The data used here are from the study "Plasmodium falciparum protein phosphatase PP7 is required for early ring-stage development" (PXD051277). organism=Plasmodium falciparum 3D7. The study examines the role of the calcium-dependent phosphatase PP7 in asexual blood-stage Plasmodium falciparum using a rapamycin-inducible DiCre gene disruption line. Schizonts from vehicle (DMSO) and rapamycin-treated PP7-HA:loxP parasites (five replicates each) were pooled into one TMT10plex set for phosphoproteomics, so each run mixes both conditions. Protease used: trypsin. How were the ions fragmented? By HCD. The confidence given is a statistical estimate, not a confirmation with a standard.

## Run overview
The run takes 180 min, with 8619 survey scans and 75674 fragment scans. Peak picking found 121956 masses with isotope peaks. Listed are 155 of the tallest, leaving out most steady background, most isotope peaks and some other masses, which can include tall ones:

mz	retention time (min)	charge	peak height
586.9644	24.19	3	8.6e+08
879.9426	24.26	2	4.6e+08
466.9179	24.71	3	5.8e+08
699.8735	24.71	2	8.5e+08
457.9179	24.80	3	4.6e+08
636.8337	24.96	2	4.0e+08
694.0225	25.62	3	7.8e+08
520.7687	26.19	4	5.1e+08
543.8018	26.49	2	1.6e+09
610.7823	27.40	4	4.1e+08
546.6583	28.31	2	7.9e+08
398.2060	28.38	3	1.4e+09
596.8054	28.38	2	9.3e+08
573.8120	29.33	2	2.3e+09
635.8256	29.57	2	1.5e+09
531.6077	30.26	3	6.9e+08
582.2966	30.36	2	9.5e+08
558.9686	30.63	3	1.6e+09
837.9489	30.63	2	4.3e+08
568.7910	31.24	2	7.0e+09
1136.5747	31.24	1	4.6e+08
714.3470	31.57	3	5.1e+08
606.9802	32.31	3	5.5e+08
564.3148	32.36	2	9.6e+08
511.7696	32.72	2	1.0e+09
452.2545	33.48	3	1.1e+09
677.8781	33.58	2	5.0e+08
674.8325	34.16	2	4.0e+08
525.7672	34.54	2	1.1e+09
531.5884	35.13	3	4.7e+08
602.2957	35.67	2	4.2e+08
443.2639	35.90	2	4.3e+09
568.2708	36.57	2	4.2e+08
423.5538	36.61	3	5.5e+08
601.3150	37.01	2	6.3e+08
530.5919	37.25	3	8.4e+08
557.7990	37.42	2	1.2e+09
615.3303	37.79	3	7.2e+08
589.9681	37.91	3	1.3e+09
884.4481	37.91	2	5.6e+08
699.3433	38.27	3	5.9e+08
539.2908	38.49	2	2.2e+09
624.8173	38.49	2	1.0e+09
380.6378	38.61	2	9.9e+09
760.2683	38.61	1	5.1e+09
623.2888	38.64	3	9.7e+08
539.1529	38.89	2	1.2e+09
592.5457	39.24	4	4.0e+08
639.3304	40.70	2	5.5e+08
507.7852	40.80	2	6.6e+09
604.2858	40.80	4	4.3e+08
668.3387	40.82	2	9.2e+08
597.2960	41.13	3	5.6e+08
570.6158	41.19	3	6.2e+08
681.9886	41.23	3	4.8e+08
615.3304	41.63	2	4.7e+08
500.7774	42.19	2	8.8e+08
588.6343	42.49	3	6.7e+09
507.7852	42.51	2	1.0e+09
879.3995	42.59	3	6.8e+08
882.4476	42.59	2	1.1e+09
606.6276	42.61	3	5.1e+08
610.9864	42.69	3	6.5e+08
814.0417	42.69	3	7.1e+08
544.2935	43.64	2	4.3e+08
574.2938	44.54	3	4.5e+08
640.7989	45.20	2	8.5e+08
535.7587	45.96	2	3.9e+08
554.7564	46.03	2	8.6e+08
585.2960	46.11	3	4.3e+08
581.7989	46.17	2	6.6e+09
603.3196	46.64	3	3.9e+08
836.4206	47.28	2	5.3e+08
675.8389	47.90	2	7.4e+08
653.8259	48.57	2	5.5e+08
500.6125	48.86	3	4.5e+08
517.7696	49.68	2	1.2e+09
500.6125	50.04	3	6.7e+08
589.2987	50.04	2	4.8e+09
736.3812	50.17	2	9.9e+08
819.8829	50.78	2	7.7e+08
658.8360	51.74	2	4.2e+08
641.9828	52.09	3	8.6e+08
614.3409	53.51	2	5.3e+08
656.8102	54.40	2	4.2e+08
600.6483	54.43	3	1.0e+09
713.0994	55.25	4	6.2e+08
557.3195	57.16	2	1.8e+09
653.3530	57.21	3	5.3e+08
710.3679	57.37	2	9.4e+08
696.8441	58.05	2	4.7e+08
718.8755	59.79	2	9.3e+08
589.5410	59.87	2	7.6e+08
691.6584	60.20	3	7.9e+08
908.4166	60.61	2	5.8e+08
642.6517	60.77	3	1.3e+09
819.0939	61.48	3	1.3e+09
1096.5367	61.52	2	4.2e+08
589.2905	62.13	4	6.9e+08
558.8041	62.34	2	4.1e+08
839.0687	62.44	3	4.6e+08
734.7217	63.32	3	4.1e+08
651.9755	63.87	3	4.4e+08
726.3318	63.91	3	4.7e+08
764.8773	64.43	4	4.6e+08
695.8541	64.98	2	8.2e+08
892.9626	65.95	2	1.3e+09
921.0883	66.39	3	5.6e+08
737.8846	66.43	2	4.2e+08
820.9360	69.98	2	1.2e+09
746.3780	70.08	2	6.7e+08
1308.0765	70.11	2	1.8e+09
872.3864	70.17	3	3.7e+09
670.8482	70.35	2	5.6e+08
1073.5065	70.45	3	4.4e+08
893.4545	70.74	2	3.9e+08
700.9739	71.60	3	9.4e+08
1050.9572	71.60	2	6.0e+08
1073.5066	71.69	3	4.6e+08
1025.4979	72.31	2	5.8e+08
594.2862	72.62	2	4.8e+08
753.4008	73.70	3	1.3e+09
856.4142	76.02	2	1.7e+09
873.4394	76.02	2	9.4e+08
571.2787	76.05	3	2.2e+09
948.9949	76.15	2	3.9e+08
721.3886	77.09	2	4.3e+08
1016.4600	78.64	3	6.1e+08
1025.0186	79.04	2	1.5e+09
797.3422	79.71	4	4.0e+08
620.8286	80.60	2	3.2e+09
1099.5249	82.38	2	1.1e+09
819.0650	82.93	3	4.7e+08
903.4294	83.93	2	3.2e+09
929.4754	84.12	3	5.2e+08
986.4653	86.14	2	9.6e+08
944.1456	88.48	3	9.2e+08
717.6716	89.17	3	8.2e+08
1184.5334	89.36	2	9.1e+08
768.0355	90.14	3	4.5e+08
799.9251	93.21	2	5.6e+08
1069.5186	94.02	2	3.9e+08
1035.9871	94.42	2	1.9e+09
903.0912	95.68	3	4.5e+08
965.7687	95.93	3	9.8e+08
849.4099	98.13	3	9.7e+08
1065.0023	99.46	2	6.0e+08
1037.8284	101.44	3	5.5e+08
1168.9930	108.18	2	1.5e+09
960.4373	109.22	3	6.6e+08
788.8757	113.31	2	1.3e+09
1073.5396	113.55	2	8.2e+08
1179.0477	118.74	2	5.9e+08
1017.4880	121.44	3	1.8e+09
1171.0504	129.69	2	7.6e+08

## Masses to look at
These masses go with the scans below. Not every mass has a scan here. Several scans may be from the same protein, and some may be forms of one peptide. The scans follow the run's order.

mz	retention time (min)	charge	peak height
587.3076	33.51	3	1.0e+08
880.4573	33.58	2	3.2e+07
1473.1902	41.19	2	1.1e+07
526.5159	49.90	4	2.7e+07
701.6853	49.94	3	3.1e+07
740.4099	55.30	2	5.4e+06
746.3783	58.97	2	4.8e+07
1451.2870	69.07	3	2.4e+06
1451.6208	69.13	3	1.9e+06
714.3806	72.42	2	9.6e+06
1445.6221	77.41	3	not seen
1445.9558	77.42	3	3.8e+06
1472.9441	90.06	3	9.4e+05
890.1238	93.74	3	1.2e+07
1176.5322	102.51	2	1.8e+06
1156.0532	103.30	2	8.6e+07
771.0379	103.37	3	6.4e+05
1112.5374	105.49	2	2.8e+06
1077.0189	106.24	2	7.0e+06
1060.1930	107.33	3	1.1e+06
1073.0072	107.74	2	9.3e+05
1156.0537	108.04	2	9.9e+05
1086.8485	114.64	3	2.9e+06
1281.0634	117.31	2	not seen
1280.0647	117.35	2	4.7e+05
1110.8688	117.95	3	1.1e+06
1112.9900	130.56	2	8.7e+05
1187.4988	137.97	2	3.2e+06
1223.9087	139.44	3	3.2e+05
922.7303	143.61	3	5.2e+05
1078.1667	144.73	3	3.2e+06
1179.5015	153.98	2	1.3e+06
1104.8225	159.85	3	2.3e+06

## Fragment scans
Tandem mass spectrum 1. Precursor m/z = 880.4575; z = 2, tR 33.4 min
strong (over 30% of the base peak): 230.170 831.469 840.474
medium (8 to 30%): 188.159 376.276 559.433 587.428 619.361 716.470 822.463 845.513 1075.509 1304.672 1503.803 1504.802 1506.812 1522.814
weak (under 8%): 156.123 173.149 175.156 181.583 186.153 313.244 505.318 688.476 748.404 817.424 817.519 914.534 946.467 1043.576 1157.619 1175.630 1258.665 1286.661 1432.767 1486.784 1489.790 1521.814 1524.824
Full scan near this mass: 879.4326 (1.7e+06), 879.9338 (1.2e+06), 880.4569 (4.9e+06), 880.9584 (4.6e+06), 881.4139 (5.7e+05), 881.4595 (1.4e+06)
Hits:
#1 [+229.1629]-K[+229.1629]EES[+79.9663]ENEK[+229.1629] (confident, 99%)
From: Amino acid transporter, putative (PF3D7_1231400, Q8I5A6)
Fragment matches: 230.17 is intact tag, 376.28 is y1, 505.32 is y2, 559.43 is a1, 587.43 is b1, 619.36 is y3, 688.48 is a2, 716.47 is b2, 748.40 is y4, 817.42 is y5-H3PO4, 817.52 is a3, 831.47 is precursor-H3PO4++, 845.51 is b3, 914.53 is b4-H3PO4, 946.47 is y6-H3PO4, 1043.58 is b5-H3PO4, 1075.51 is y7-H3PO4, 1157.62 is b6-H3PO4, 1286.66 is b7-H3PO4

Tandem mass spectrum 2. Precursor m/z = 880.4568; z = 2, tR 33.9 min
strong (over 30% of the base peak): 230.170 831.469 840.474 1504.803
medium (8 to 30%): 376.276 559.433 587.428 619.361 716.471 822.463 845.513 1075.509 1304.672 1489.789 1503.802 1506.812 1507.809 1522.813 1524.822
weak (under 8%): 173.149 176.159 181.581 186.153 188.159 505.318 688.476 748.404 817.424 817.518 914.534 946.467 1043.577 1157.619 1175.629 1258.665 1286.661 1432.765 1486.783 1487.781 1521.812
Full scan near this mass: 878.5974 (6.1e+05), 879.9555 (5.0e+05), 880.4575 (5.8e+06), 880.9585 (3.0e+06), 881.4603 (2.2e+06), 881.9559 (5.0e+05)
The same precursor as scan 1. The peaks in common include scan 1's b1, b2, b3, y1, y2, y3 and y4.
Hits:
#1 [+229.1629]-K[+229.1629]EES[+79.9663]ENEK[+229.1629] (confident, 99%)
From: Amino acid transporter, putative (PF3D7_1231400, Q8I5A6)
Fragment matches: 230.17 is intact tag, 376.28 is y1, 505.32 is y2, 559.43 is a1, 587.43 is b1, 619.36 is y3, 688.48 is a2, 716.47 is b2, 748.40 is y4, 817.42 is y5-H3PO4, 817.52 is a3, 831.47 is precursor-H3PO4++, 845.51 is b3, 914.53 is b4-H3PO4, 946.47 is y6-H3PO4, 1043.58 is b5-H3PO4, 1075.51 is y7-H3PO4, 1157.62 is b6-H3PO4, 1286.66 is b7-H3PO4

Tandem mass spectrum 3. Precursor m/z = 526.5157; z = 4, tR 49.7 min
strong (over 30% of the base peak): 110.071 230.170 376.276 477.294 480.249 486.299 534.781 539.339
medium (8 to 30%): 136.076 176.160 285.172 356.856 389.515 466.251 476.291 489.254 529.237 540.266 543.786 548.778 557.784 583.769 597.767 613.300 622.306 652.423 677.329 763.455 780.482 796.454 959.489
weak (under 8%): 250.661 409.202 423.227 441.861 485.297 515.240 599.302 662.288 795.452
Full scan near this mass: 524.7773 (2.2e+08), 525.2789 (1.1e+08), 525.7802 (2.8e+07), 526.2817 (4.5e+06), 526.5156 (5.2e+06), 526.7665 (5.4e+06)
Hits:
#1 [+229.1629]-NRS[+79.9663]FENHEQIYK[+229.1629] (confident, 99%)
From: Amino acid transporter, putative (PF3D7_1231400, Q8I5A6)
Fragment matches: 110.07 is imm H, 136.08 is imm Y, 230.17 is intact tag, 250.66 is b2++, 285.17 is b3-H3PO4++, 376.28 is y1, 423.23 is b5-H3PO4++, 441.86 is b8+++, 480.25 is b6-H3PO4++, 529.24 is b6++, 539.34 is y2, 548.78 is b7-H3PO4++, 597.77 is b7++, 613.30 is b8-H3PO4++, 652.42 is y3, 662.29 is b8++, 677.33 is b9-H3PO4++, 763.46 is y4-NH3, 780.48 is y4, 959.49 is b6-H3PO4

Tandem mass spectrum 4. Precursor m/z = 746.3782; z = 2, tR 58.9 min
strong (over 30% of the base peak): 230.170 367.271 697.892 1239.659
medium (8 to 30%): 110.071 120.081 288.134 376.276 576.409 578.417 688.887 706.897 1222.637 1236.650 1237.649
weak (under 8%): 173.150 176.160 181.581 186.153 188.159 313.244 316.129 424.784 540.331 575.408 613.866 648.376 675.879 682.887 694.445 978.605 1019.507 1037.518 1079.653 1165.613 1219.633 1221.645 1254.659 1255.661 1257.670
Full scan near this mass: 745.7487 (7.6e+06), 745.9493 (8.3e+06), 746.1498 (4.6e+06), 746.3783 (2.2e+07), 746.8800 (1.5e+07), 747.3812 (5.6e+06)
Hits:
#1 [+42.0106]-GS[+79.9663]FTEDK[+229.1629]K[+229.1629] (possible, 55%)
#2 [+42.0106]-GSFT[+79.9663]EDK[+229.1629]K[+229.1629] (unlikely, 30%)
From: Uncharacterized protein (PF3D7_1315500, Q8IEF9)
Fragment matches (top candidate): 120.08 is imm F, 230.17 is intact tag, 316.13 is b3-H3PO4, 376.28 is y1

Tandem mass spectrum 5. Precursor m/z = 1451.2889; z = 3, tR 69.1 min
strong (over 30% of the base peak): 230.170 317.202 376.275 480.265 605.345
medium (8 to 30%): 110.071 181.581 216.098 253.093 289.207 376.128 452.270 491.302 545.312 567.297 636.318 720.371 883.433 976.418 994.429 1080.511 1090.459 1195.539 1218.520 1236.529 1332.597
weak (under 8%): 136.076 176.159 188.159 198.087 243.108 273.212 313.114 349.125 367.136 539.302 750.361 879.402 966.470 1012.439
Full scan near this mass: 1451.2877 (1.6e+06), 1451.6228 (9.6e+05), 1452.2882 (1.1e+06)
Hits:
#1 [+229.1629]-SYSS[+79.9663]NEDNQISQC[+57.0215]SQNSSTNTLSIHDNM[+15.9949]YDNDK[+229.1629] picked at isotope +1 (possible, 50%)
#2 [+229.1629]-SYSSNEDNQIS[+79.9663]QC[+57.0215]SQNSSTNTLSIHDNM[+15.9949]YDNDK[+229.1629] picked at isotope +1 (unlikely, 5%)
#3 [+229.1629]-SYSSNEDNQISQC[+57.0215]SQNSSTNTLS[+79.9663]IHDNM[+15.9949]YDNDK[+229.1629] picked at isotope +1 (unlikely, 5%)
#4 [+229.1629]-SYSSNEDNQISQC[+57.0215]SQNS[+79.9663]STNTLSIHDNM[+15.9949]YDNDK[+229.1629] picked at isotope +1 (unlikely, 5%)
From: Amino acid transporter, putative (PF3D7_1231400, Q8I5A6), if the peptide is right
Fragment matches (top candidate): 110.07 is imm H, 136.08 is imm Y, 198.09 is int(SQ-H2O), 216.10 is int(SQ), 230.17 is intact tag, 243.11 is int(NQ), 253.09 is int(HD), 289.21 is a1, 317.20 is b1, 367.14 is int(HDN), 376.13 is int(SQC[+57.0215]), 376.28 is y1, 452.27 is a2, 480.27 is b2, 491.30 is y2, 539.30 is a3, 567.30 is b3, 605.35 is y3, 636.32 is b4-H3PO4, 720.37 is y4, 750.36 is b5-H3PO4, 879.40 is b6-H3PO4, 883.43 is y5, 966.47 is y6-CH4SO, 994.43 is b7-H3PO4, 1080.51 is y7-CH4SO, 1195.54 is y8-CH4SO, 1236.53 is b9-H3PO4, 1332.60 is y9-CH4SO

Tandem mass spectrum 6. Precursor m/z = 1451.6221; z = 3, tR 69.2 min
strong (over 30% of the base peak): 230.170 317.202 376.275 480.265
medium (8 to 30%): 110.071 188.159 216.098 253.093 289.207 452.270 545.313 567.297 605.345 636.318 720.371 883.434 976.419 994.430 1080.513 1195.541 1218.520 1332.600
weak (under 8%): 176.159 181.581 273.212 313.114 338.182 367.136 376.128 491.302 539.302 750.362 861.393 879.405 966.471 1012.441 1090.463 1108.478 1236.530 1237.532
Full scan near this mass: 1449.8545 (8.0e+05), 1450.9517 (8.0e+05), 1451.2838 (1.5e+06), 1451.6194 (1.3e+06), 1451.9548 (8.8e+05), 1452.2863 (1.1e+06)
Hits:
#1 [+229.1629]-SYSS[+79.9663]NEDNQISQC[+57.0215]SQNSSTNTLSIHDNM[+15.9949]YDNDK[+229.1629] picked at isotope +2 (likely, 70%)
From: Amino acid transporter, putative (PF3D7_1231400, Q8I5A6), if the peptide is right
Fragment matches: 110.07 is imm H, 216.10 is int(SQ), 230.17 is intact tag, 253.09 is int(HD), 289.21 is a1, 317.20 is b1, 338.18 is int(SIH), 367.14 is int(HDN), 376.13 is int(SQC[+57.0215]), 376.28 is y1, 452.27 is a2, 480.27 is b2, 491.30 is y2, 539.30 is a3, 567.30 is b3, 605.35 is y3, 636.32 is b4-H3PO4, 720.37 is y4, 750.36 is b5-H3PO4, 879.41 is b6-H3PO4, 883.43 is y5, 966.47 is y6-CH4SO, 994.43 is b7-H3PO4, 1080.51 is y7-CH4SO, 1108.48 is b8-H3PO4, 1195.54 is y8-CH4SO, 1236.53 is b9-H3PO4, 1237.53 is b9-H3PO4 isotope, 1332.60 is y9-CH4SO

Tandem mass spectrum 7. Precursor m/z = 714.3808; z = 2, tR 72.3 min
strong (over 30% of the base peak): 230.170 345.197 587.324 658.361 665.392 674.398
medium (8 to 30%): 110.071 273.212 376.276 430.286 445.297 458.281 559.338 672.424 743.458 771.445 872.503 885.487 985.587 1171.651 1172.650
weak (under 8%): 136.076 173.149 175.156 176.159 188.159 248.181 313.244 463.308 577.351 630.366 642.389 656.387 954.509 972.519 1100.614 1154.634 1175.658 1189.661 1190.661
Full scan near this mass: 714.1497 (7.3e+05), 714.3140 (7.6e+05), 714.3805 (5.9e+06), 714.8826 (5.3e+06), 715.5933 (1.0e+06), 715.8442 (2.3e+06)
Hits:
#1 [+229.1629]-DIEALNS[+79.9663]K[+229.1629] (confident, 99%)
From: Amino acid transporter, putative (PF3D7_1231400, Q8I5A6)
Fragment matches: 230.17 is intact tag, 345.20 is b1, 376.28 is y1, 430.29 is a2, 445.30 is y2-H3PO4, 458.28 is b2, 587.32 is b3, 630.37 is a4, 658.36 is b4, 665.39 is precursor-H3PO4++, 672.42 is y4-H3PO4, 743.46 is y5-H3PO4, 771.45 is b5, 872.50 is y6-H3PO4, 885.49 is b6, 954.51 is b7-H3PO4, 985.59 is y7-H3PO4

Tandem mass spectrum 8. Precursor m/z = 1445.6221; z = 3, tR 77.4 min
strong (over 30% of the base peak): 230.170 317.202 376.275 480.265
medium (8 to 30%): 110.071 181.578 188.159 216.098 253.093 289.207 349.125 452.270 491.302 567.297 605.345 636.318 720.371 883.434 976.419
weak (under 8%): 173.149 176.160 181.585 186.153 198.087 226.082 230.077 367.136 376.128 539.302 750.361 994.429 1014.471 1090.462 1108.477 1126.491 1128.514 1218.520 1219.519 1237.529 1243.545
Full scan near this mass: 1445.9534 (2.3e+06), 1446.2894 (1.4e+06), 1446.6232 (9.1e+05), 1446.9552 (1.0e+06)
Hits:
#1 [+229.1629]-SYSS[+79.9663]NEDNQISQC[+57.0215]SQNSSTNTLSIHDNMYDNDK[+229.1629] (possible, 50%)
#2 [+229.1629]-SYSSNEDNQIS[+79.9663]QC[+57.0215]SQNSSTNTLSIHDNMYDNDK[+229.1629] (unlikely, 5%)
#3 [+229.1629]-SYSSNEDNQISQC[+57.0215]SQNSSTNTLS[+79.9663]IHDNMYDNDK[+229.1629] (unlikely, 5%)
#4 [+229.1629]-SYSSNEDNQISQC[+57.0215]S[+79.9663]QNSSTNTLSIHDNMYDNDK[+229.1629] (unlikely, 5%)
From: Amino acid transporter, putative (PF3D7_1231400, Q8I5A6), if the peptide is right
Fragment matches (top candidate): 110.07 is imm H, 198.09 is int(SQ-H2O), 216.10 is int(SQ), 230.08 is int(DN), 230.17 is intact tag, 253.09 is int(HD), 289.21 is a1, 317.20 is b1, 367.14 is int(HDN), 376.13 is int(SQC[+57.0215]), 376.28 is y1, 452.27 is a2, 480.27 is b2, 491.30 is y2, 539.30 is a3, 567.30 is b3, 605.35 is y3, 636.32 is b4-H3PO4, 720.37 is y4, 750.36 is b5-H3PO4, 883.43 is y5, 994.43 is b7-H3PO4, 1014.47 is y6, 1108.48 is b8-H3PO4, 1128.51 is y7, 1243.55 is y8

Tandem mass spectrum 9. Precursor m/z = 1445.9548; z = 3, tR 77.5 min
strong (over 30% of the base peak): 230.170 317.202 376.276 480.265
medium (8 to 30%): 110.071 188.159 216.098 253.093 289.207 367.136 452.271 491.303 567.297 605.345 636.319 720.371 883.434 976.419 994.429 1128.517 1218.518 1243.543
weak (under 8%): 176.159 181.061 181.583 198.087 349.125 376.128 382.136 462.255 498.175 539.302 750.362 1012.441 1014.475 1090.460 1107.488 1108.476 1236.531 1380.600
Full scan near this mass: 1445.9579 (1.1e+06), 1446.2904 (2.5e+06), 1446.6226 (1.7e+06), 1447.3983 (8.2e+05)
Hits:
#1 [+229.1629]-SYSS[+79.9663]NEDNQISQC[+57.0215]SQNSSTNTLSIHDNMYDNDK[+229.1629] picked at isotope +1 (likely, 70%)
#2 [+229.1629]-SYSSNEDNQIS[+79.9663]QC[+57.0215]SQNSSTNTLSIHDNMYDNDK[+229.1629] picked at isotope +1 (unlikely, 5%)
From: Amino acid transporter, putative (PF3D7_1231400, Q8I5A6), if the peptide is right
Fragment matches (top candidate): 110.07 is imm H, 198.09 is int(SQ-H2O), 216.10 is int(SQ), 230.17 is intact tag, 253.09 is int(HD), 289.21 is a1, 317.20 is b1, 367.14 is int(HDN), 376.13 is int(SQC[+57.0215]), 376.28 is y1, 452.27 is a2, 462.26 is b2-H2O, 480.27 is b2, 491.30 is y2, 498.18 is int(HDNM), 539.30 is a3, 567.30 is b3, 605.35 is y3, 636.32 is b4-H3PO4, 720.37 is y4, 750.36 is b5-H3PO4, 883.43 is y5, 994.43 is b7-H3PO4, 1014.48 is y6, 1108.48 is b8-H3PO4, 1128.52 is y7, 1236.53 is b9-H3PO4, 1243.54 is y8, 1380.60 is y9

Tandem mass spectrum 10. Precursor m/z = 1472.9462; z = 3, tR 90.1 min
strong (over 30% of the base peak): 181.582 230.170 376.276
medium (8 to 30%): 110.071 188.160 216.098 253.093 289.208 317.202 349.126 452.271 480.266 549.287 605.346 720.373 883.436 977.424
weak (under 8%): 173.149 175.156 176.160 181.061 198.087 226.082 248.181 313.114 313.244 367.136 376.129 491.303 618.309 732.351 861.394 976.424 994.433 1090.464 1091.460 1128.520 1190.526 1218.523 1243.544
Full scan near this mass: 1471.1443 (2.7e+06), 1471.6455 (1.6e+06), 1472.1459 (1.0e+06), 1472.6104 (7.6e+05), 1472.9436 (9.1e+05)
Hits:
#1 [+229.1629]-SYS[+79.9663]SNEDNQISQC[+57.0215]SQNSSTNTLS[+79.9663]IHDNMYDNDK[+229.1629] picked at isotope +2 (unlikely, 10%)
#2 [+229.1629]-SYS[+79.9663]SNEDNQISQC[+57.0215]S[+79.9663]QNSSTNTLSIHDNMYDNDK[+229.1629] picked at isotope +2 (unlikely, 10%)
#3 [+229.1629]-SYS[+79.9663]SNEDNQISQC[+57.0215]SQNSS[+79.9663]TNTLSIHDNMYDNDK[+229.1629] picked at isotope +2 (unlikely, 10%)
#4 [+229.1629]-SYS[+79.9663]SNEDNQISQC[+57.0215]SQNS[+79.9663]STNTLSIHDNMYDNDK[+229.1629] picked at isotope +2 (unlikely, 10%)
From: Amino acid transporter, putative (PF3D7_1231400, Q8I5A6), if the peptide is right
Fragment matches (top candidate): 110.07 is imm H, 198.09 is int(SQ-H2O), 216.10 is int(SQ), 230.17 is intact tag, 253.09 is int(HD), 289.21 is a1, 317.20 is b1, 367.14 is int(HDN), 376.13 is int(SQC[+57.0215]), 376.28 is y1, 452.27 is a2, 480.27 is b2, 491.30 is y2, 549.29 is b3-H3PO4, 605.35 is y3, 720.37 is y4, 883.44 is y5, 994.43 is b7-H3PO4, 1128.52 is y7, 1243.54 is y8

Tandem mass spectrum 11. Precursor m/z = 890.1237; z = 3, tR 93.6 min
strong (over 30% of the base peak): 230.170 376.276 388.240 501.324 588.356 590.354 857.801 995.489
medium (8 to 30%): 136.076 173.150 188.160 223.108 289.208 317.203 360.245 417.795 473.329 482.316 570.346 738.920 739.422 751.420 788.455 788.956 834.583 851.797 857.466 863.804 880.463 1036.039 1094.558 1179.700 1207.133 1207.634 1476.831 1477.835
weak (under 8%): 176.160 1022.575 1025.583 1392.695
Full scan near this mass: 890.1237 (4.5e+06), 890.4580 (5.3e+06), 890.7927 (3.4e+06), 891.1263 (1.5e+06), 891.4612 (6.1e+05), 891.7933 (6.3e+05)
Hits:
#1 [+229.1629]-SAISYEDVLS[+79.9663]DSEETK[+229.1629]K[+229.1629] (confident, 98%)
From: Uncharacterized protein (PF3D7_1315500, Q8IEF9)
Fragment matches: 136.08 is imm Y, 230.17 is intact tag, 289.21 is a1, 317.20 is b1, 360.25 is a2, 376.28 is y1, 388.24 is b2, 417.80 is y3++, 473.33 is a3, 482.32 is y4++, 501.32 is b3, 570.35 is b4-H2O, 588.36 is b4, 590.35 is y6++, 738.92 is y9-H3PO4++, 739.42 is y9-H3PO4++ isotope, 751.42 is b5, 788.46 is y10-H3PO4++, 788.96 is y10-H3PO4++ isotope, 834.58 is y3, 857.47 is precursor-H3PO4+++, 880.46 is b6, 995.49 is b7, 1094.56 is b8, 1179.70 is y6, 1207.63 is b9, 1476.83 is y9-H3PO4, 1477.84 is y9-H3PO4 isotope

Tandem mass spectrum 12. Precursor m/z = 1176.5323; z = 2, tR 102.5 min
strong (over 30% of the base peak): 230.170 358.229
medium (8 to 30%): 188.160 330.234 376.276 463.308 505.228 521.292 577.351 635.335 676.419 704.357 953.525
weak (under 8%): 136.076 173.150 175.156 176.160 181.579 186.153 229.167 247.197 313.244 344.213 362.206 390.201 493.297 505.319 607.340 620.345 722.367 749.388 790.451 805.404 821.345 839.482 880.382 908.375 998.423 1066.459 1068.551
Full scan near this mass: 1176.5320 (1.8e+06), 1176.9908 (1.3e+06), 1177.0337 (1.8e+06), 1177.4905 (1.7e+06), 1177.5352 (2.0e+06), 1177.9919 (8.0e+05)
Hits:
#1 [+229.1629]-QYNST[+79.9663]TS[+79.9663]LDNYVNSK[+229.1629] (unlikely, 35%)
#2 [+229.1629]-QYNST[+79.9663]T[+79.9663]SLDNYVNSK[+229.1629] (unlikely, 30%)
#3 [+229.1629]-QYNSTT[+79.9663]S[+79.9663]LDNYVNSK[+229.1629] (unlikely, 15%)
#4 [+229.1629]-QYNS[+79.9663]TTS[+79.9663]LDNYVNSK[+229.1629] (unlikely, 5%)
From: Amino acid transporter, putative (PF3D7_1231400, Q8I5A6)
Fragment matches (top candidate): 136.08 is imm Y, 230.17 is intact tag, 330.23 is a1, 358.23 is b1, 376.28 is y1, 463.31 is y2, 493.30 is a2, 521.29 is b2, 577.35 is y3, 607.34 is a3, 635.34 is b3, 676.42 is y4, 704.36 is b4-H2O, 722.37 is b4, 805.40 is b5-H3PO4, 839.48 is y5, 953.53 is y6, 1068.55 is y7

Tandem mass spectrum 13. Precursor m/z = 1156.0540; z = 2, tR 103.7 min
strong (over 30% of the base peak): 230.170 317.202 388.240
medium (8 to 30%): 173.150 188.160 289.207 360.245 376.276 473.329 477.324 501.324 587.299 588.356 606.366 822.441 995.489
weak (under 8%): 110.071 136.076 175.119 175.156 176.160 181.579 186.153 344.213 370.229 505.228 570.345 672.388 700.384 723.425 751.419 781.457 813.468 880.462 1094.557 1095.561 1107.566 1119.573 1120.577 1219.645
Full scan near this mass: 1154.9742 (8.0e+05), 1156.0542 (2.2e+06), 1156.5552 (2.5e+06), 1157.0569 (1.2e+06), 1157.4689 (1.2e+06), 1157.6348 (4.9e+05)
Relative to scan 11, the neutral mass is about 357.26 Da lighter. Shared peaks include that scan's b2, b3, b4, b5, b6, b7, b8 and y1. Shifted by that mass: that scan's y3 to 477.32 (y2 here), y6 to 822.44 (y5 here).
Hits:
#1 [+229.1629]-SAISYEDVLS[+79.9663]DSEETK[+229.1629] (confident, 98%)
From: Uncharacterized protein (PF3D7_1315500, Q8IEF9)
Fragment matches: 136.08 is imm Y, 230.17 is intact tag, 289.21 is a1, 317.20 is b1, 360.25 is a2, 370.23 is b2-H2O, 376.28 is y1, 388.24 is b2, 473.33 is a3, 477.32 is y2, 501.32 is b3, 570.35 is b4-H2O, 588.36 is b4, 606.37 is y3, 723.43 is a5, 751.42 is b5, 822.44 is y5, 880.46 is b6, 995.49 is b7, 1094.56 is b8, 1095.56 is b8 isotope, 1119.57 is y8-H3PO4, 1120.58 is y8-H3PO4 isotope

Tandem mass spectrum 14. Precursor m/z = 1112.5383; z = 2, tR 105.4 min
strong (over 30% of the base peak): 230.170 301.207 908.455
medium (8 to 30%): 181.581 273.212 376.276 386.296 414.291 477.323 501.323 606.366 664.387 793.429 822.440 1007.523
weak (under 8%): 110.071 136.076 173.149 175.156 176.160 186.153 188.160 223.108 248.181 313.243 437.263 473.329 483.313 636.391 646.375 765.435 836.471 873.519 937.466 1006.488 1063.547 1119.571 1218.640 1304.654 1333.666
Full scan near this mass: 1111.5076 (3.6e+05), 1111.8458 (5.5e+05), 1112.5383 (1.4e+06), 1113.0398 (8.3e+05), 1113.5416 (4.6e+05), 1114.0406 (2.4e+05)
Against scan 13, this peptide measures about 87.03 Da lighter. Shared peaks include scan 13's y1, y2, y3 and y5. Shifted by that mass: that scan's b2 to 301.21 (b1 here), b3 to 414.29 (b2 here), b4 to 501.32 (b3 here), b5 to 664.39 (b4 here), b6 to 793.43 (b5 here).
Hits:
#1 [+229.1629]-AISYEDVLS[+79.9663]DSEETK[+229.1629] (confident, 99%)
From: Uncharacterized protein (PF3D7_1315500, Q8IEF9)
Fragment matches: 136.08 is imm Y, 230.17 is intact tag, 273.21 is a1, 301.21 is b1, 376.28 is y1, 386.30 is a2, 414.29 is b2, 473.33 is a3, 477.32 is y2, 483.31 is b3-H2O, 501.32 is b3, 606.37 is y3, 636.39 is a4, 646.38 is b4-H2O, 664.39 is b4, 765.44 is a5, 793.43 is b5, 822.44 is y5, 908.46 is b6, 937.47 is y6, 1006.49 is y7-H3PO4, 1007.52 is b7, 1063.55 is precursor-H3PO4++, 1119.57 is y8-H3PO4, 1218.64 is y9-H3PO4, 1304.65 is b10-H3PO4, 1333.67 is y10-H3PO4

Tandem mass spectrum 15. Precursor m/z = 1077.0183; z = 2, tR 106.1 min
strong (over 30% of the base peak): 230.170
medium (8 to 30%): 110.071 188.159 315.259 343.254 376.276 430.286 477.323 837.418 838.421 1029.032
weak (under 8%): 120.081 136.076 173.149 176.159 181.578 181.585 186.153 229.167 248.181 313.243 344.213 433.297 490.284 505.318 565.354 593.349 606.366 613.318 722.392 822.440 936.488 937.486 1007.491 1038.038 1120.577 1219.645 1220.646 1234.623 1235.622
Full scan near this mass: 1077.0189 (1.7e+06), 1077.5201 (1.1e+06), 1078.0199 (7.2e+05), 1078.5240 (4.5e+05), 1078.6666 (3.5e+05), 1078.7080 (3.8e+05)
Relative to scan 14, the neutral mass is about 71.04 Da lighter. The peaks in common include that scan's y1, y2, y3 and y5. Shifted by that mass: that scan's b2 to 343.25 (b1 here), b3 to 430.29 (b2 here), b4 to 593.35 (b3 here), b5 to 722.39 (b4 here), b6 to 837.42 (b5 here).
Hits:
#1 [+229.1629]-ISYEDVLS[+79.9663]DSEETK[+229.1629] (confident, 98%)
From: Uncharacterized protein (PF3D7_1315500, Q8IEF9)
Fragment matches: 136.08 is imm Y, 230.17 is intact tag, 315.26 is a1, 343.25 is b1, 376.28 is y1, 430.29 is b2, 477.32 is y2, 565.35 is a3, 593.35 is b3, 606.37 is y3, 722.39 is b4, 822.44 is y5, 837.42 is b5, 936.49 is b6

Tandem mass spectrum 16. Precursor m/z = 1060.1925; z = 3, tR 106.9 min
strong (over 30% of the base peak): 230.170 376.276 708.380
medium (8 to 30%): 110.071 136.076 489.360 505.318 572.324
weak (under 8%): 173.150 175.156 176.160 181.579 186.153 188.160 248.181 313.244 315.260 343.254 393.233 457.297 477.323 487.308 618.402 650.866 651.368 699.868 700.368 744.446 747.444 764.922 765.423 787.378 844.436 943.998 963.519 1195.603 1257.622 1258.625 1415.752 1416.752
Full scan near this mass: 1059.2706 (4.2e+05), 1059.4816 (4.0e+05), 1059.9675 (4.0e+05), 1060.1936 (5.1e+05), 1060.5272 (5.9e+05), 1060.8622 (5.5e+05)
Hits:
#1 [+229.1629]-LNDK[+229.1629]EQNDILEDYS[+79.9663]SEEIEK[+229.1629] (probable, 90%)
From: Amino acid transporter, putative (PF3D7_1231400, Q8I5A6)
Fragment matches: 136.08 is imm Y, 230.17 is intact tag, 315.26 is a1, 343.25 is b1, 376.28 is y1, 457.30 is b2, 487.31 is y2-H2O, 505.32 is y2, 572.32 is b3, 618.40 is y3, 650.87 is b7++, 651.37 is b7++ isotope, 699.87 is b8-NH3++, 700.37 is b8-NH3++ isotope, 708.38 is b8++, 747.44 is y4, 764.92 is b9++, 765.42 is b9++ isotope, 963.52 is y6, 1195.60 is y8-H3PO4, 1415.75 is b8, 1416.75 is b8 isotope

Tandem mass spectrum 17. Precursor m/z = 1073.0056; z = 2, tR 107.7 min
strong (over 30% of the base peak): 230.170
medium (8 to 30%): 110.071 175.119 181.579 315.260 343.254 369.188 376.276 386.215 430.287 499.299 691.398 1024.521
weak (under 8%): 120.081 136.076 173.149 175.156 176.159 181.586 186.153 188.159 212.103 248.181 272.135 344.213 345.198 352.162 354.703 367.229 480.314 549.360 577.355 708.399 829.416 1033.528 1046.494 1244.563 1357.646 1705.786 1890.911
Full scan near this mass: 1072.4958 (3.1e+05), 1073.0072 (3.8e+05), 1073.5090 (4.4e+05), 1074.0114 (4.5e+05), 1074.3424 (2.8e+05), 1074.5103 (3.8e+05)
Hits:
#1 [+229.1629]-ISFNLS[+79.9663]ESESNELPNR (possible, 60%)
#2 [+229.1629]-ISFNLSES[+79.9663]ESNELPNR (unlikely, 35%)
From: Amino acid transporter, putative (PF3D7_1231400, Q8I5A6)
Fragment matches (top candidate): 120.08 is imm F, 175.12 is y1, 230.17 is intact tag, 272.14 is y2-NH3, 315.26 is a1, 343.25 is b1, 369.19 is y3-NH3, 386.22 is y3, 430.29 is b2, 499.30 is y4, 549.36 is a3, 577.36 is b3, 691.40 is b4, 829.42 is y7

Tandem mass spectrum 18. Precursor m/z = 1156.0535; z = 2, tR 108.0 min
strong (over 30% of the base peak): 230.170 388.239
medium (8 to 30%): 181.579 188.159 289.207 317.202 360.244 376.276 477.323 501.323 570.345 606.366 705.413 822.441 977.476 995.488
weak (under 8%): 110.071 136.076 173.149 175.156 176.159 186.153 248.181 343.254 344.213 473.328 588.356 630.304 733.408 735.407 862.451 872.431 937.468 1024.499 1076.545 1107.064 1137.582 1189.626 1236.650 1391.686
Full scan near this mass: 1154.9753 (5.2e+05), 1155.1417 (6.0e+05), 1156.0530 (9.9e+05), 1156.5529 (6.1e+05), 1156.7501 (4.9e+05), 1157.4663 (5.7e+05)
Same precursor as scan 13, but 4 min later. A modification may sit on another residue here, which would move the fragments between the two sites. The peaks in common include scan 13's b1, b2, b3, y1, y2, y3 and y5.
Hits:
#1 [+229.1629]-SAIS[+79.9663]YEDVLSDSEETK[+229.1629] (confident, 99%)
From: Uncharacterized protein (PF3D7_1315500, Q8IEF9)
Fragment matches: 136.08 is imm Y, 230.17 is intact tag, 289.21 is a1, 317.20 is b1, 360.24 is a2, 376.28 is y1, 388.24 is b2, 473.33 is a3, 477.32 is y2, 501.32 is b3, 570.35 is b4-H3PO4, 588.36 is y3-H2O, 606.37 is y3, 733.41 is b5-H3PO4, 735.41 is y4, 822.44 is y5, 862.45 is b6-H3PO4, 937.47 is y6, 977.48 is b7-H3PO4, 1024.50 is y7, 1076.55 is b8-H3PO4, 1107.06 is precursor-H3PO4++, 1137.58 is y8, 1189.63 is b9-H3PO4, 1236.65 is y9, 1391.69 is b11-H3PO4

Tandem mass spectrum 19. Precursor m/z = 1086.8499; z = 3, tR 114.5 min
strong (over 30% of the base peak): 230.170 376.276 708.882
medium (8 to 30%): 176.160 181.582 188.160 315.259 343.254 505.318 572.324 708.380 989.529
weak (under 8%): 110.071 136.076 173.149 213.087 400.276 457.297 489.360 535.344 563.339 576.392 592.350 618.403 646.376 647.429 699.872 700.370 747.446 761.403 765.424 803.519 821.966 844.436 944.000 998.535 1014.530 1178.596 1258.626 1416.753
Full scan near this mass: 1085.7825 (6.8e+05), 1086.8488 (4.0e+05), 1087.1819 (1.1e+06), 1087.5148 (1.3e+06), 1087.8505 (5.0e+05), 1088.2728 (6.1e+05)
Hits:
#1 [+229.1629]-LNDK[+229.1629]EQNDILEDY[+79.9663]S[+79.9663]SEEIEK[+229.1629] (unlikely, 30%)
#2 [+229.1629]-LNDK[+229.1629]EQNDILEDYS[+79.9663]S[+79.9663]EEIEK[+229.1629] (unlikely, 30%)
#3 [+229.1629]-LNDK[+229.1629]EQNDILEDY[+79.9663]SS[+79.9663]EEIEK[+229.1629] (unlikely, 25%)
From: Amino acid transporter, putative (PF3D7_1231400, Q8I5A6)
Fragment matches (top candidate): 136.08 is imm Y, 230.17 is intact tag, 315.26 is a1, 343.25 is b1, 376.28 is y1, 457.30 is b2, 505.32 is y2, 572.32 is b3, 618.40 is y3, 699.87 is b8-NH3++, 700.37 is b8-NH3++ isotope, 708.38 is b8++, 708.88 is b8++ isotope, 747.45 is y4

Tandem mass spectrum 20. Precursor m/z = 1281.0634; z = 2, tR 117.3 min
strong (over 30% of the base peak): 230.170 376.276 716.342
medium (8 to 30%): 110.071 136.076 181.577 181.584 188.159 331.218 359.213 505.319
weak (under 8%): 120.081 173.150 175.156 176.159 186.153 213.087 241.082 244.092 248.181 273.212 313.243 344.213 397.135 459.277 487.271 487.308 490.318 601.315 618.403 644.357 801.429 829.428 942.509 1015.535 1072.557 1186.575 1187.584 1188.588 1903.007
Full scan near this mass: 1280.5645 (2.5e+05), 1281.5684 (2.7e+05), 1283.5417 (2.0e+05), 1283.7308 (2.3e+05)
Hits:
#1 [+229.1629]-EQNDILEDY[+79.9663]SS[+79.9663]EEIEK[+229.1629] picked at isotope +2 (unlikely, 35%)
#2 [+229.1629]-EQNDILEDYS[+79.9663]S[+79.9663]EEIEK[+229.1629] picked at isotope +2 (unlikely, 30%)
#3 [+229.1629]-EQNDILEDY[+79.9663]S[+79.9663]SEEIEK[+229.1629] picked at isotope +2 (unlikely, 30%)
From: Amino acid transporter, putative (PF3D7_1231400, Q8I5A6)
Fragment matches (top candidate): 136.08 is imm Y, 230.17 is intact tag, 331.22 is a1, 359.21 is b1, 376.28 is y1, 459.28 is a2, 487.27 is b2, 487.31 is y2-H2O, 505.32 is y2, 601.32 is b3, 618.40 is y3, 716.34 is b4, 801.43 is a5, 829.43 is b5, 942.51 is b6, 1186.58 is b8, 1187.58 is b8 isotope, 1188.59 is b8 2nd isotope

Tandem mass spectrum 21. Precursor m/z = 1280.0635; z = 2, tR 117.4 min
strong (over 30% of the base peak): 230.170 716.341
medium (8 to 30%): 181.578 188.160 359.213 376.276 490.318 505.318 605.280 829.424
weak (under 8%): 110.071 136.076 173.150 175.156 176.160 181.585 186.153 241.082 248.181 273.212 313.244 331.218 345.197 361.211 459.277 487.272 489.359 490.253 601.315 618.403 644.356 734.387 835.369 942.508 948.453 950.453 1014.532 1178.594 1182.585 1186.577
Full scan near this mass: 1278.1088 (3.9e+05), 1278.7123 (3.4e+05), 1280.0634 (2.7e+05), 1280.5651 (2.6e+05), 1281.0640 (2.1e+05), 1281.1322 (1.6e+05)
Hits:
#1 [+229.1629]-EQNDILEDY[+79.9663]SS[+79.9663]EEIEK[+229.1629] (unlikely, 35%)
#2 [+229.1629]-EQNDILEDYS[+79.9663]S[+79.9663]EEIEK[+229.1629] (unlikely, 35%)
#3 [+229.1629]-EQNDILEDY[+79.9663]S[+79.9663]SEEIEK[+229.1629] (unlikely, 30%)
From: Amino acid transporter, putative (PF3D7_1231400, Q8I5A6)
Fragment matches (top candidate): 136.08 is imm Y, 230.17 is intact tag, 331.22 is a1, 359.21 is b1, 376.28 is y1, 459.28 is a2, 487.27 is b2, 505.32 is y2, 601.32 is b3, 618.40 is y3, 716.34 is b4, 829.42 is b5, 942.51 is b6, 1186.58 is b8

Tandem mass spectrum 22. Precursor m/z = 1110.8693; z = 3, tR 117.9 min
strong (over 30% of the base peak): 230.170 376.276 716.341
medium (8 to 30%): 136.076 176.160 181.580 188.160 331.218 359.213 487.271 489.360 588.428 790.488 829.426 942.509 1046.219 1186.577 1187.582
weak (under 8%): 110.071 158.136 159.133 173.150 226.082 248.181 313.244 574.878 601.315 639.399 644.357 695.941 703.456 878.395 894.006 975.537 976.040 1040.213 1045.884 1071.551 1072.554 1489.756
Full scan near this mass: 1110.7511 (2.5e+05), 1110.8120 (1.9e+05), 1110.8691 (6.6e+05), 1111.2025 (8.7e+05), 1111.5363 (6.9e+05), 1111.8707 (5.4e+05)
Hits:
#1 [+229.1629]-EQNDILEDYS[+79.9663]S[+79.9663]EEIEK[+229.1629]SDVIK[+229.1629] (possible, 40%)
#2 [+229.1629]-EQNDILEDY[+79.9663]S[+79.9663]SEEIEK[+229.1629]SDVIK[+229.1629] (unlikely, 30%)
#3 [+229.1629]-EQNDILEDY[+79.9663]SS[+79.9663]EEIEK[+229.1629]SDVIK[+229.1629] (unlikely, 25%)
From: Amino acid transporter, putative (PF3D7_1231400, Q8I5A6)
Fragment matches (top candidate): 136.08 is imm Y, 230.17 is intact tag, 331.22 is a1, 359.21 is b1, 376.28 is y1, 487.27 is b2, 489.36 is y2, 588.43 is y3, 601.32 is b3, 703.46 is y4, 716.34 is b4, 790.49 is y5, 829.43 is b5, 942.51 is b6, 1071.55 is b7, 1072.55 is b7 isotope, 1186.58 is b8, 1187.58 is b8 isotope

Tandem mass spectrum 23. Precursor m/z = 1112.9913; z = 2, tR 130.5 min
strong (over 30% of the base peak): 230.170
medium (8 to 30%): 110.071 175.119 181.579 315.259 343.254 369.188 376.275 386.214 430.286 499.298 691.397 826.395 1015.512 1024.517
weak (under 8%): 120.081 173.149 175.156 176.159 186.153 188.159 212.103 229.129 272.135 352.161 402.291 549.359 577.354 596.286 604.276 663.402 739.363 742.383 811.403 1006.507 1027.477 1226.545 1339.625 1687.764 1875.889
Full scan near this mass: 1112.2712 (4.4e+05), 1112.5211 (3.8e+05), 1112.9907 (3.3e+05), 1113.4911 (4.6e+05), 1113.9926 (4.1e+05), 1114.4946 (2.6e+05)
Hits:
#1 [+229.1629]-ISFNLS[+79.9663]ESES[+79.9663]NELPNR (probable, 85%)
#2 [+229.1629]-ISFNLS[+79.9663]ES[+79.9663]ESNELPNR (unlikely, 10%)
From: Amino acid transporter, putative (PF3D7_1231400, Q8I5A6)
Fragment matches (top candidate): 120.08 is imm F, 175.12 is y1, 212.10 is int(PN), 230.17 is intact tag, 272.14 is y2-NH3, 315.26 is a1, 343.25 is b1, 369.19 is y3-NH3, 386.21 is y3, 402.29 is a2, 430.29 is b2, 499.30 is y4, 549.36 is a3, 577.35 is b3, 663.40 is a4, 691.40 is b4, 742.38 is y6, 811.40 is y7-H3PO4, 1027.48 is y9-H3PO4

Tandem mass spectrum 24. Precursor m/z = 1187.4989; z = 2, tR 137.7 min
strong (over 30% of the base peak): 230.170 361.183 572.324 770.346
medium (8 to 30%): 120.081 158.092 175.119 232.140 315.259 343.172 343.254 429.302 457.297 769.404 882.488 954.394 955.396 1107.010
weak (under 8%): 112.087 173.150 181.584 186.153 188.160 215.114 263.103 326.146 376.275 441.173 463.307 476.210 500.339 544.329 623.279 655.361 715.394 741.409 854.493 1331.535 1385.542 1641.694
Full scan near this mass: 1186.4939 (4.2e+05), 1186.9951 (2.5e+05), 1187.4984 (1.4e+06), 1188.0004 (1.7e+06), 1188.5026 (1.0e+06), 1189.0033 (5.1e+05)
Hits:
#1 [+229.1629]-INDM[+15.9949]NLFNDS[+79.9663]DFFDEGR (confident, 99%)
From: SF-assemblin, putative (PF3D7_1432900, Q8ILD3)
Fragment matches: 112.09 is imm R-NH3, 120.08 is imm F, 158.09 is y1-NH3, 175.12 is y1, 215.11 is y2-NH3, 230.17 is intact tag, 232.14 is y2, 263.10 is int(DF), 315.26 is a1, 343.17 is y3-H2O, 343.25 is b1, 361.18 is y3, 429.30 is a2, 457.30 is b2, 476.21 is y4, 544.33 is a3, 572.32 is b3, 623.28 is y5, 655.36 is b4-CH4SO, 769.40 is b5-CH4SO, 770.35 is y6, 882.49 is b6-CH4SO, 954.39 is y8-H3PO4, 955.40 is y8-H3PO4 isotope

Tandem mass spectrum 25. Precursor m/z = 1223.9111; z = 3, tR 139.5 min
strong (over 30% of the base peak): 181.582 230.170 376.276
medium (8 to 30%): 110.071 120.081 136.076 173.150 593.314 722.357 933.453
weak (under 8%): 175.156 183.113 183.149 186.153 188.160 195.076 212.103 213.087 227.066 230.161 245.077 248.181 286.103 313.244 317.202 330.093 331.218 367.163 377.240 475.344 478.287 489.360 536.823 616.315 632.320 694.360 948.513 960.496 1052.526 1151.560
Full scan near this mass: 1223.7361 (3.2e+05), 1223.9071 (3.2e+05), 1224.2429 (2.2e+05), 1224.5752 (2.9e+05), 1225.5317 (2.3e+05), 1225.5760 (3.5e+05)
Hits:
#1 [+229.1629]-FTDEPNFAS[+79.9663]AISYEDVLS[+79.9663]DSEETK[+229.1629]K[+229.1629] (unlikely, 10%)
#2 [+229.1629]-FTDEPNFASAISYEDVLS[+79.9663]DS[+79.9663]EETK[+229.1629]K[+229.1629] (unlikely, 10%)
#3 [+229.1629]-FTDEPNFAS[+79.9663]AISYEDVLSDS[+79.9663]EETK[+229.1629]K[+229.1629] (unlikely, 10%)
#4 [+229.1629]-FTDEPNFASAIS[+79.9663]YEDVLS[+79.9663]DSEETK[+229.1629]K[+229.1629] (unlikely, 10%)
From: Uncharacterized protein (PF3D7_1315500, Q8IEF9), if the peptide is right
Fragment matches (top candidate): 120.08 is imm F, 136.08 is imm Y, 230.17 is intact tag, 376.28 is y1, 377.24 is b1, 478.29 is b2, 593.31 is b3, 694.36 is a4, 722.36 is b4, 933.45 is b6, 1151.56 is b8

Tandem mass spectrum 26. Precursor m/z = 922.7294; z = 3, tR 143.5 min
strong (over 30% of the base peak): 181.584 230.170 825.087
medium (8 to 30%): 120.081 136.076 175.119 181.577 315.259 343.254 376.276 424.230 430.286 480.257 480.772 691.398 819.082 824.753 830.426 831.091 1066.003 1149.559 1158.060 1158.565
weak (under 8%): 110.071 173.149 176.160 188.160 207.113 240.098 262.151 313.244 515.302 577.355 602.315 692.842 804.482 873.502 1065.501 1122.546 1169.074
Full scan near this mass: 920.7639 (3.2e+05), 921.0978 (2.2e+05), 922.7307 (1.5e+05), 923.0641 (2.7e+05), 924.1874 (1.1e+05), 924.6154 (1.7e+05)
Relative to scan 23, this peptide measures about 541.20 Da heavier. Recurring here: that scan's b1, b2, b3, b4 and y1.
Hits:
#1 [+229.1629]-ISFNLS[+79.9663]ES[+79.9663]ES[+79.9663]NELPNRAFSR (confident, 98%)
From: Amino acid transporter, putative (PF3D7_1231400, Q8I5A6)
Fragment matches: 120.08 is imm F, 175.12 is y1, 230.17 is intact tag, 262.15 is y2, 315.26 is a1, 343.25 is b1, 424.23 is y7++, 430.29 is b2, 480.26 is y4, 480.77 is y8++, 577.36 is b3, 602.32 is y10++, 691.40 is b4, 804.48 is b5, 830.43 is y7-NH3, 873.50 is b6-H3PO4

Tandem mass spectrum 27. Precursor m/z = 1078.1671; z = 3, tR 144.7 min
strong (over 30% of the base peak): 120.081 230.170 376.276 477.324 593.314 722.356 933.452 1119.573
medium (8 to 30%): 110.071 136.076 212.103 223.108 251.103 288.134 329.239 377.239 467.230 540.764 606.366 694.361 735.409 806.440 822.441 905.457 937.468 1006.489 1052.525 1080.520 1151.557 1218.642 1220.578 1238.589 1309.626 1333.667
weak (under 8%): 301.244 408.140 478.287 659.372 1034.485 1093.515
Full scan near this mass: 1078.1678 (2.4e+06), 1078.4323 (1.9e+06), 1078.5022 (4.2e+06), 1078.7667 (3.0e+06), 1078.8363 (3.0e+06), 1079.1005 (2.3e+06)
Compared with scan 13, this peptide measures about 921.39 Da heavier. The peaks in common include scan 13's y1, y2, y3 and y5. Moved by the same mass: scan 13's b1 to 1238.59 (b9 here), b2 to 1309.63 (b10 here).
Hits:
#1 [+229.1629]-FTDEPNFASAISYEDVLS[+79.9663]DSEETK[+229.1629] (confident, 99%)
From: Uncharacterized protein (PF3D7_1315500, Q8IEF9)
Fragment matches: 120.08 is imm F, 136.08 is imm Y, 212.10 is int(PN), 223.11 is int(SY-CO), 230.17 is intact tag, 251.10 is int(SY), 376.28 is y1, 377.24 is b1, 408.14 is int(YED), 477.32 is y2, 478.29 is b2, 593.31 is b3, 606.37 is y3, 694.36 is a4, 722.36 is b4, 735.41 is y4, 822.44 is y5, 905.46 is a6, 933.45 is b6, 937.47 is y6, 1006.49 is y7-H3PO4, 1052.53 is a7, 1080.52 is b7, 1119.57 is y8-H3PO4, 1151.56 is b8, 1218.64 is y9-H3PO4, 1220.58 is b9-H2O, 1238.59 is b9, 1309.63 is b10, 1333.67 is y10-H3PO4

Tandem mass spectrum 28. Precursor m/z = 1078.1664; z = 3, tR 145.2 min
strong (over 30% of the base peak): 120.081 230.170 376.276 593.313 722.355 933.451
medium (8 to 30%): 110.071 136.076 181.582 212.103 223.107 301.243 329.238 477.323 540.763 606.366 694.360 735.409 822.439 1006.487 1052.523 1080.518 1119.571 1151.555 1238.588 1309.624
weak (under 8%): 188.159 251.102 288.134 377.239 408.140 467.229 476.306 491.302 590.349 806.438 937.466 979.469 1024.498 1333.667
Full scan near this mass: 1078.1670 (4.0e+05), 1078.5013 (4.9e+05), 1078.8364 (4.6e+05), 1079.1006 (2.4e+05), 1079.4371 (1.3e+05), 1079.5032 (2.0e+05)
The same precursor as scan 27. Recurring here: that scan's b9, b10, y1, y2, y3, y4, y5 and y6.
Hits:
#1 [+229.1629]-FTDEPNFASAISYEDVLS[+79.9663]DSEETK[+229.1629] (confident, 98%)
From: Uncharacterized protein (PF3D7_1315500, Q8IEF9)
Fragment matches: 120.08 is imm F, 136.08 is imm Y, 212.10 is int(PN), 223.11 is int(SY-CO), 230.17 is intact tag, 251.10 is int(SY), 376.28 is y1, 377.24 is b1, 408.14 is int(YED), 477.32 is y2, 593.31 is b3, 606.37 is y3, 694.36 is a4, 722.36 is b4, 735.41 is y4, 822.44 is y5, 933.45 is b6, 937.47 is y6, 1006.49 is y7-H3PO4, 1052.52 is a7, 1080.52 is b7, 1119.57 is y8-H3PO4, 1151.56 is b8, 1238.59 is b9, 1309.62 is b10, 1333.67 is y10-H3PO4

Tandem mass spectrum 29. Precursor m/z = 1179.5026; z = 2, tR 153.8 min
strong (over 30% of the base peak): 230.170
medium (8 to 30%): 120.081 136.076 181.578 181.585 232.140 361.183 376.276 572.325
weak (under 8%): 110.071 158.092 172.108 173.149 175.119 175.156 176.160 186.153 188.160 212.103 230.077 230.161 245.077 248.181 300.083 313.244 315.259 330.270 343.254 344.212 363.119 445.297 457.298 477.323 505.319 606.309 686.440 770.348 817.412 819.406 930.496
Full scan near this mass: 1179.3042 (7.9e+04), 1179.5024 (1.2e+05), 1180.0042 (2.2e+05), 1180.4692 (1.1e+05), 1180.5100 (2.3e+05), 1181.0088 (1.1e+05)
Relative to scan 24, this peptide measures about 15.99 Da lighter. Recurring here: that scan's b1, b2, b3, y1, y2, y3 and y6.
Hits:
#1 [+229.1629]-INDMNLFNDS[+79.9663]DFFDEGR (confident, 99%)
From: SF-assemblin, putative (PF3D7_1432900, Q8ILD3)
Fragment matches: 120.08 is imm F, 158.09 is y1-NH3, 175.12 is y1, 230.17 is intact tag, 232.14 is y2, 315.26 is a1, 343.25 is b1, 361.18 is y3, 457.30 is b2, 572.33 is b3, 770.35 is y6, 817.41 is b5, 930.50 is b6

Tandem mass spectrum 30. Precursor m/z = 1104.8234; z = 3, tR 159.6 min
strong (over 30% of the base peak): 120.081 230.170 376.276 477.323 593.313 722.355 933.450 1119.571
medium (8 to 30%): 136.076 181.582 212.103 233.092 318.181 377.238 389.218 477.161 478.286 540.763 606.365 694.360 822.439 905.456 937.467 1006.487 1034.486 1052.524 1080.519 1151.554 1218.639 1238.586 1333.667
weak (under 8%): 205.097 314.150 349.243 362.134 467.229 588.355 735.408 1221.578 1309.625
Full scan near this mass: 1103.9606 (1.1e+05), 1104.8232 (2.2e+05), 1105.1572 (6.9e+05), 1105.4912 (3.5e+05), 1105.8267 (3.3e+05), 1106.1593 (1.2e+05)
Compared with scan 27, this peptide measures about 79.97 Da heavier. The peaks in common include scan 27's b9, b10, y1, y2, y3, y4, y5 and y6.
Hits:
#1 [+229.1629]-FTDEPNFASAIS[+79.9663]YEDVLS[+79.9663]DSEETK[+229.1629] (likely, 80%)
#2 [+229.1629]-FTDEPNFASAISY[+79.9663]EDVLS[+79.9663]DSEETK[+229.1629] (unlikely, 15%)
From: Uncharacterized protein (PF3D7_1315500, Q8IEF9)
Fragment matches (top candidate): 120.08 is imm F, 136.08 is imm Y, 212.10 is int(PN), 230.17 is intact tag, 349.24 is a1, 376.28 is y1, 377.24 is b1, 477.32 is y2, 478.29 is b2, 588.36 is y3-H2O, 593.31 is b3, 606.37 is y3, 694.36 is a4, 722.36 is b4, 735.41 is y4, 822.44 is y5, 905.46 is a6, 933.45 is b6, 937.47 is y6, 1006.49 is y7-H3PO4, 1052.52 is a7, 1080.52 is b7, 1119.57 is y8-H3PO4, 1151.55 is b8, 1218.64 is y9-H3PO4, 1238.59 is b9, 1309.63 is b10, 1333.67 is y10-H3PO4

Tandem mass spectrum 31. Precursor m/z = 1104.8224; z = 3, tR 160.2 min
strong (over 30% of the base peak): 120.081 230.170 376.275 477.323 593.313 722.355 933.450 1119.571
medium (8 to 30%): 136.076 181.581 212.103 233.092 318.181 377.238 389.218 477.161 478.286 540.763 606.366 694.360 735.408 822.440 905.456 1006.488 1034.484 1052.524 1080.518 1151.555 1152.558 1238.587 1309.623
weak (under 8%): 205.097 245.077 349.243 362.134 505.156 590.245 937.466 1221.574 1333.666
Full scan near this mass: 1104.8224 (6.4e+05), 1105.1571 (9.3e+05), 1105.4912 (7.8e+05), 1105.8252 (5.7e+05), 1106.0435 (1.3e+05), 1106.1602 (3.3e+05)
Against scan 27, this peptide measures about 79.97 Da heavier. Shared peaks include scan 27's b9, b10, y1, y2, y3, y4, y5 and y6.
Hits:
#1 [+229.1629]-FTDEPNFASAIS[+79.9663]YEDVLS[+79.9663]DSEETK[+229.1629] (probable, 85%)
#2 [+229.1629]-FTDEPNFASAISY[+79.9663]EDVLS[+79.9663]DSEETK[+229.1629] (unlikely, 15%)
From: Uncharacterized protein (PF3D7_1315500, Q8IEF9)
Fragment matches (top candidate): 120.08 is imm F, 136.08 is imm Y, 212.10 is int(PN), 230.17 is intact tag, 245.08 is int(DE), 349.24 is a1, 376.28 is y1, 377.24 is b1, 477.32 is y2, 478.29 is b2, 593.31 is b3, 606.37 is y3, 694.36 is a4, 722.36 is b4, 735.41 is y4, 822.44 is y5, 905.46 is a6, 933.45 is b6, 937.47 is y6, 1006.49 is y7-H3PO4, 1052.52 is a7, 1080.52 is b7, 1119.57 is y8-H3PO4, 1151.56 is b8, 1152.56 is b8 isotope, 1238.59 is b9, 1309.62 is b10, 1333.67 is y10-H3PO4

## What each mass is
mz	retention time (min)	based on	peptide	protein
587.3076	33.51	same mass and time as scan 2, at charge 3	[+229.1629]-K[+229.1629]EES[+79.9663]ENEK[+229.1629]	Amino acid transporter, putative (Q8I5A6)
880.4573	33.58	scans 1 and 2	[+229.1629]-K[+229.1629]EES[+79.9663]ENEK[+229.1629]	Amino acid transporter, putative (Q8I5A6)
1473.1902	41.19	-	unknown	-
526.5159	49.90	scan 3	[+229.1629]-NRS[+79.9663]FENHEQIYK[+229.1629]	Amino acid transporter, putative (Q8I5A6)
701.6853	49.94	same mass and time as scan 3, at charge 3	[+229.1629]-NRS[+79.9663]FENHEQIYK[+229.1629]	Amino acid transporter, putative (Q8I5A6)
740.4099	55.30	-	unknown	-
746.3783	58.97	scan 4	[+42.0106]-GS[+79.9663]FTEDK[+229.1629]K[+229.1629] (site uncertain)	Uncharacterized protein (Q8IEF9)
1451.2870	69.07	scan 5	[+229.1629]-SYSS[+79.9663]NEDNQISQC[+57.0215]SQNSSTNTLSIHDNM[+15.9949]YDNDK[+229.1629] picked at isotope +1 (uncertain)	Amino acid transporter, putative (Q8I5A6), if the peptide is right
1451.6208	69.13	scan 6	[+229.1629]-SYSS[+79.9663]NEDNQISQC[+57.0215]SQNSSTNTLSIHDNM[+15.9949]YDNDK[+229.1629] picked at isotope +2 (uncertain)	Amino acid transporter, putative (Q8I5A6), if the peptide is right
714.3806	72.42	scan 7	[+229.1629]-DIEALNS[+79.9663]K[+229.1629]	Amino acid transporter, putative (Q8I5A6)
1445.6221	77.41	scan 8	[+229.1629]-SYSS[+79.9663]NEDNQISQC[+57.0215]SQNSSTNTLSIHDNMYDNDK[+229.1629] (only a guess)	Amino acid transporter, putative (Q8I5A6), if the peptide is right
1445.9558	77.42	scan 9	[+229.1629]-SYSS[+79.9663]NEDNQISQC[+57.0215]SQNSSTNTLSIHDNMYDNDK[+229.1629] picked at isotope +1 (uncertain)	Amino acid transporter, putative (Q8I5A6), if the peptide is right
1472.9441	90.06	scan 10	[+229.1629]-SYS[+79.9663]SNEDNQISQC[+57.0215]SQNSSTNTLS[+79.9663]IHDNMYDNDK[+229.1629] picked at isotope +2 (only a guess)	Amino acid transporter, putative (Q8I5A6), if the peptide is right
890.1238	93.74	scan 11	[+229.1629]-SAISYEDVLS[+79.9663]DSEETK[+229.1629]K[+229.1629]	Uncharacterized protein (Q8IEF9)
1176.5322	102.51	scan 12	[+229.1629]-QYNST[+79.9663]TS[+79.9663]LDNYVNSK[+229.1629] (site uncertain)	Amino acid transporter, putative (Q8I5A6)
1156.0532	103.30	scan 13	[+229.1629]-SAISYEDVLS[+79.9663]DSEETK[+229.1629]	Uncharacterized protein (Q8IEF9)
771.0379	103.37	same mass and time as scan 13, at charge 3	[+229.1629]-SAISYEDVLS[+79.9663]DSEETK[+229.1629]	Uncharacterized protein (Q8IEF9)
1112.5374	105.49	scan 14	[+229.1629]-AISYEDVLS[+79.9663]DSEETK[+229.1629]	Uncharacterized protein (Q8IEF9)
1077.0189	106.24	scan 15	[+229.1629]-ISYEDVLS[+79.9663]DSEETK[+229.1629]	Uncharacterized protein (Q8IEF9)
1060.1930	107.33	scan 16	[+229.1629]-LNDK[+229.1629]EQNDILEDYS[+79.9663]SEEIEK[+229.1629]	Amino acid transporter, putative (Q8I5A6)
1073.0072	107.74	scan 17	[+229.1629]-ISFNLS[+79.9663]ESESNELPNR (site uncertain)	Amino acid transporter, putative (Q8I5A6)
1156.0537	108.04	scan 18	[+229.1629]-SAIS[+79.9663]YEDVLSDSEETK[+229.1629]	Uncharacterized protein (Q8IEF9)
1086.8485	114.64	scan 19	[+229.1629]-LNDK[+229.1629]EQNDILEDY[+79.9663]S[+79.9663]SEEIEK[+229.1629] (site uncertain)	Amino acid transporter, putative (Q8I5A6)
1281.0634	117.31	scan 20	[+229.1629]-EQNDILEDY[+79.9663]SS[+79.9663]EEIEK[+229.1629] picked at isotope +2 (site uncertain)	Amino acid transporter, putative (Q8I5A6)
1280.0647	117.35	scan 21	[+229.1629]-EQNDILEDY[+79.9663]SS[+79.9663]EEIEK[+229.1629] (site uncertain)	Amino acid transporter, putative (Q8I5A6)
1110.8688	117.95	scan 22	[+229.1629]-EQNDILEDYS[+79.9663]S[+79.9663]EEIEK[+229.1629]SDVIK[+229.1629] (site uncertain)	Amino acid transporter, putative (Q8I5A6)
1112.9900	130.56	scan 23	[+229.1629]-ISFNLS[+79.9663]ESES[+79.9663]NELPNR (site uncertain)	Amino acid transporter, putative (Q8I5A6)
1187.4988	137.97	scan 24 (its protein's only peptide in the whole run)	[+229.1629]-INDM[+15.9949]NLFNDS[+79.9663]DFFDEGR	SF-assemblin, putative (Q8ILD3) (rests on one peptide)
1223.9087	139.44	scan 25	[+229.1629]-FTDEPNFAS[+79.9663]AISYEDVLS[+79.9663]DSEETK[+229.1629]K[+229.1629] (only a guess)	Uncharacterized protein (Q8IEF9), if the peptide is right
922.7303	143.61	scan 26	[+229.1629]-ISFNLS[+79.9663]ES[+79.9663]ES[+79.9663]NELPNRAFSR	Amino acid transporter, putative (Q8I5A6)
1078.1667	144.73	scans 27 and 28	[+229.1629]-FTDEPNFASAISYEDVLS[+79.9663]DSEETK[+229.1629]	Uncharacterized protein (Q8IEF9)
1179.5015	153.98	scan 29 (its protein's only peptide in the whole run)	[+229.1629]-INDMNLFNDS[+79.9663]DFFDEGR	SF-assemblin, putative (Q8ILD3) (rests on one peptide)
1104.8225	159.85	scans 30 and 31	[+229.1629]-FTDEPNFASAIS[+79.9663]YEDVLS[+79.9663]DSEETK[+229.1629] (site uncertain)	Uncharacterized protein (Q8IEF9)

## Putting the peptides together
- Scans 1, 2, 3, 7, 12, 16, 17, 19, 20, 21, 22, 23 and 26: 9 peptides of Amino acid transporter, putative (PF3D7_1231400, Q8I5A6). These scans cover residues 719-726, 766-780, 1160-1171, 1201-1208, 1650-1674 and 1815-1834 of its 1944 residues. Scans 5, 6, 8, 9 and 10 may belong here too.
- Scans 4, 11, 13, 14, 15, 18, 27, 28, 30 and 31: 6 peptides of Uncharacterized protein (PF3D7_1315500, Q8IEF9). These scans cover residues 2-9 and 76-100 of its 183 residues. Scan 25 may belong here too.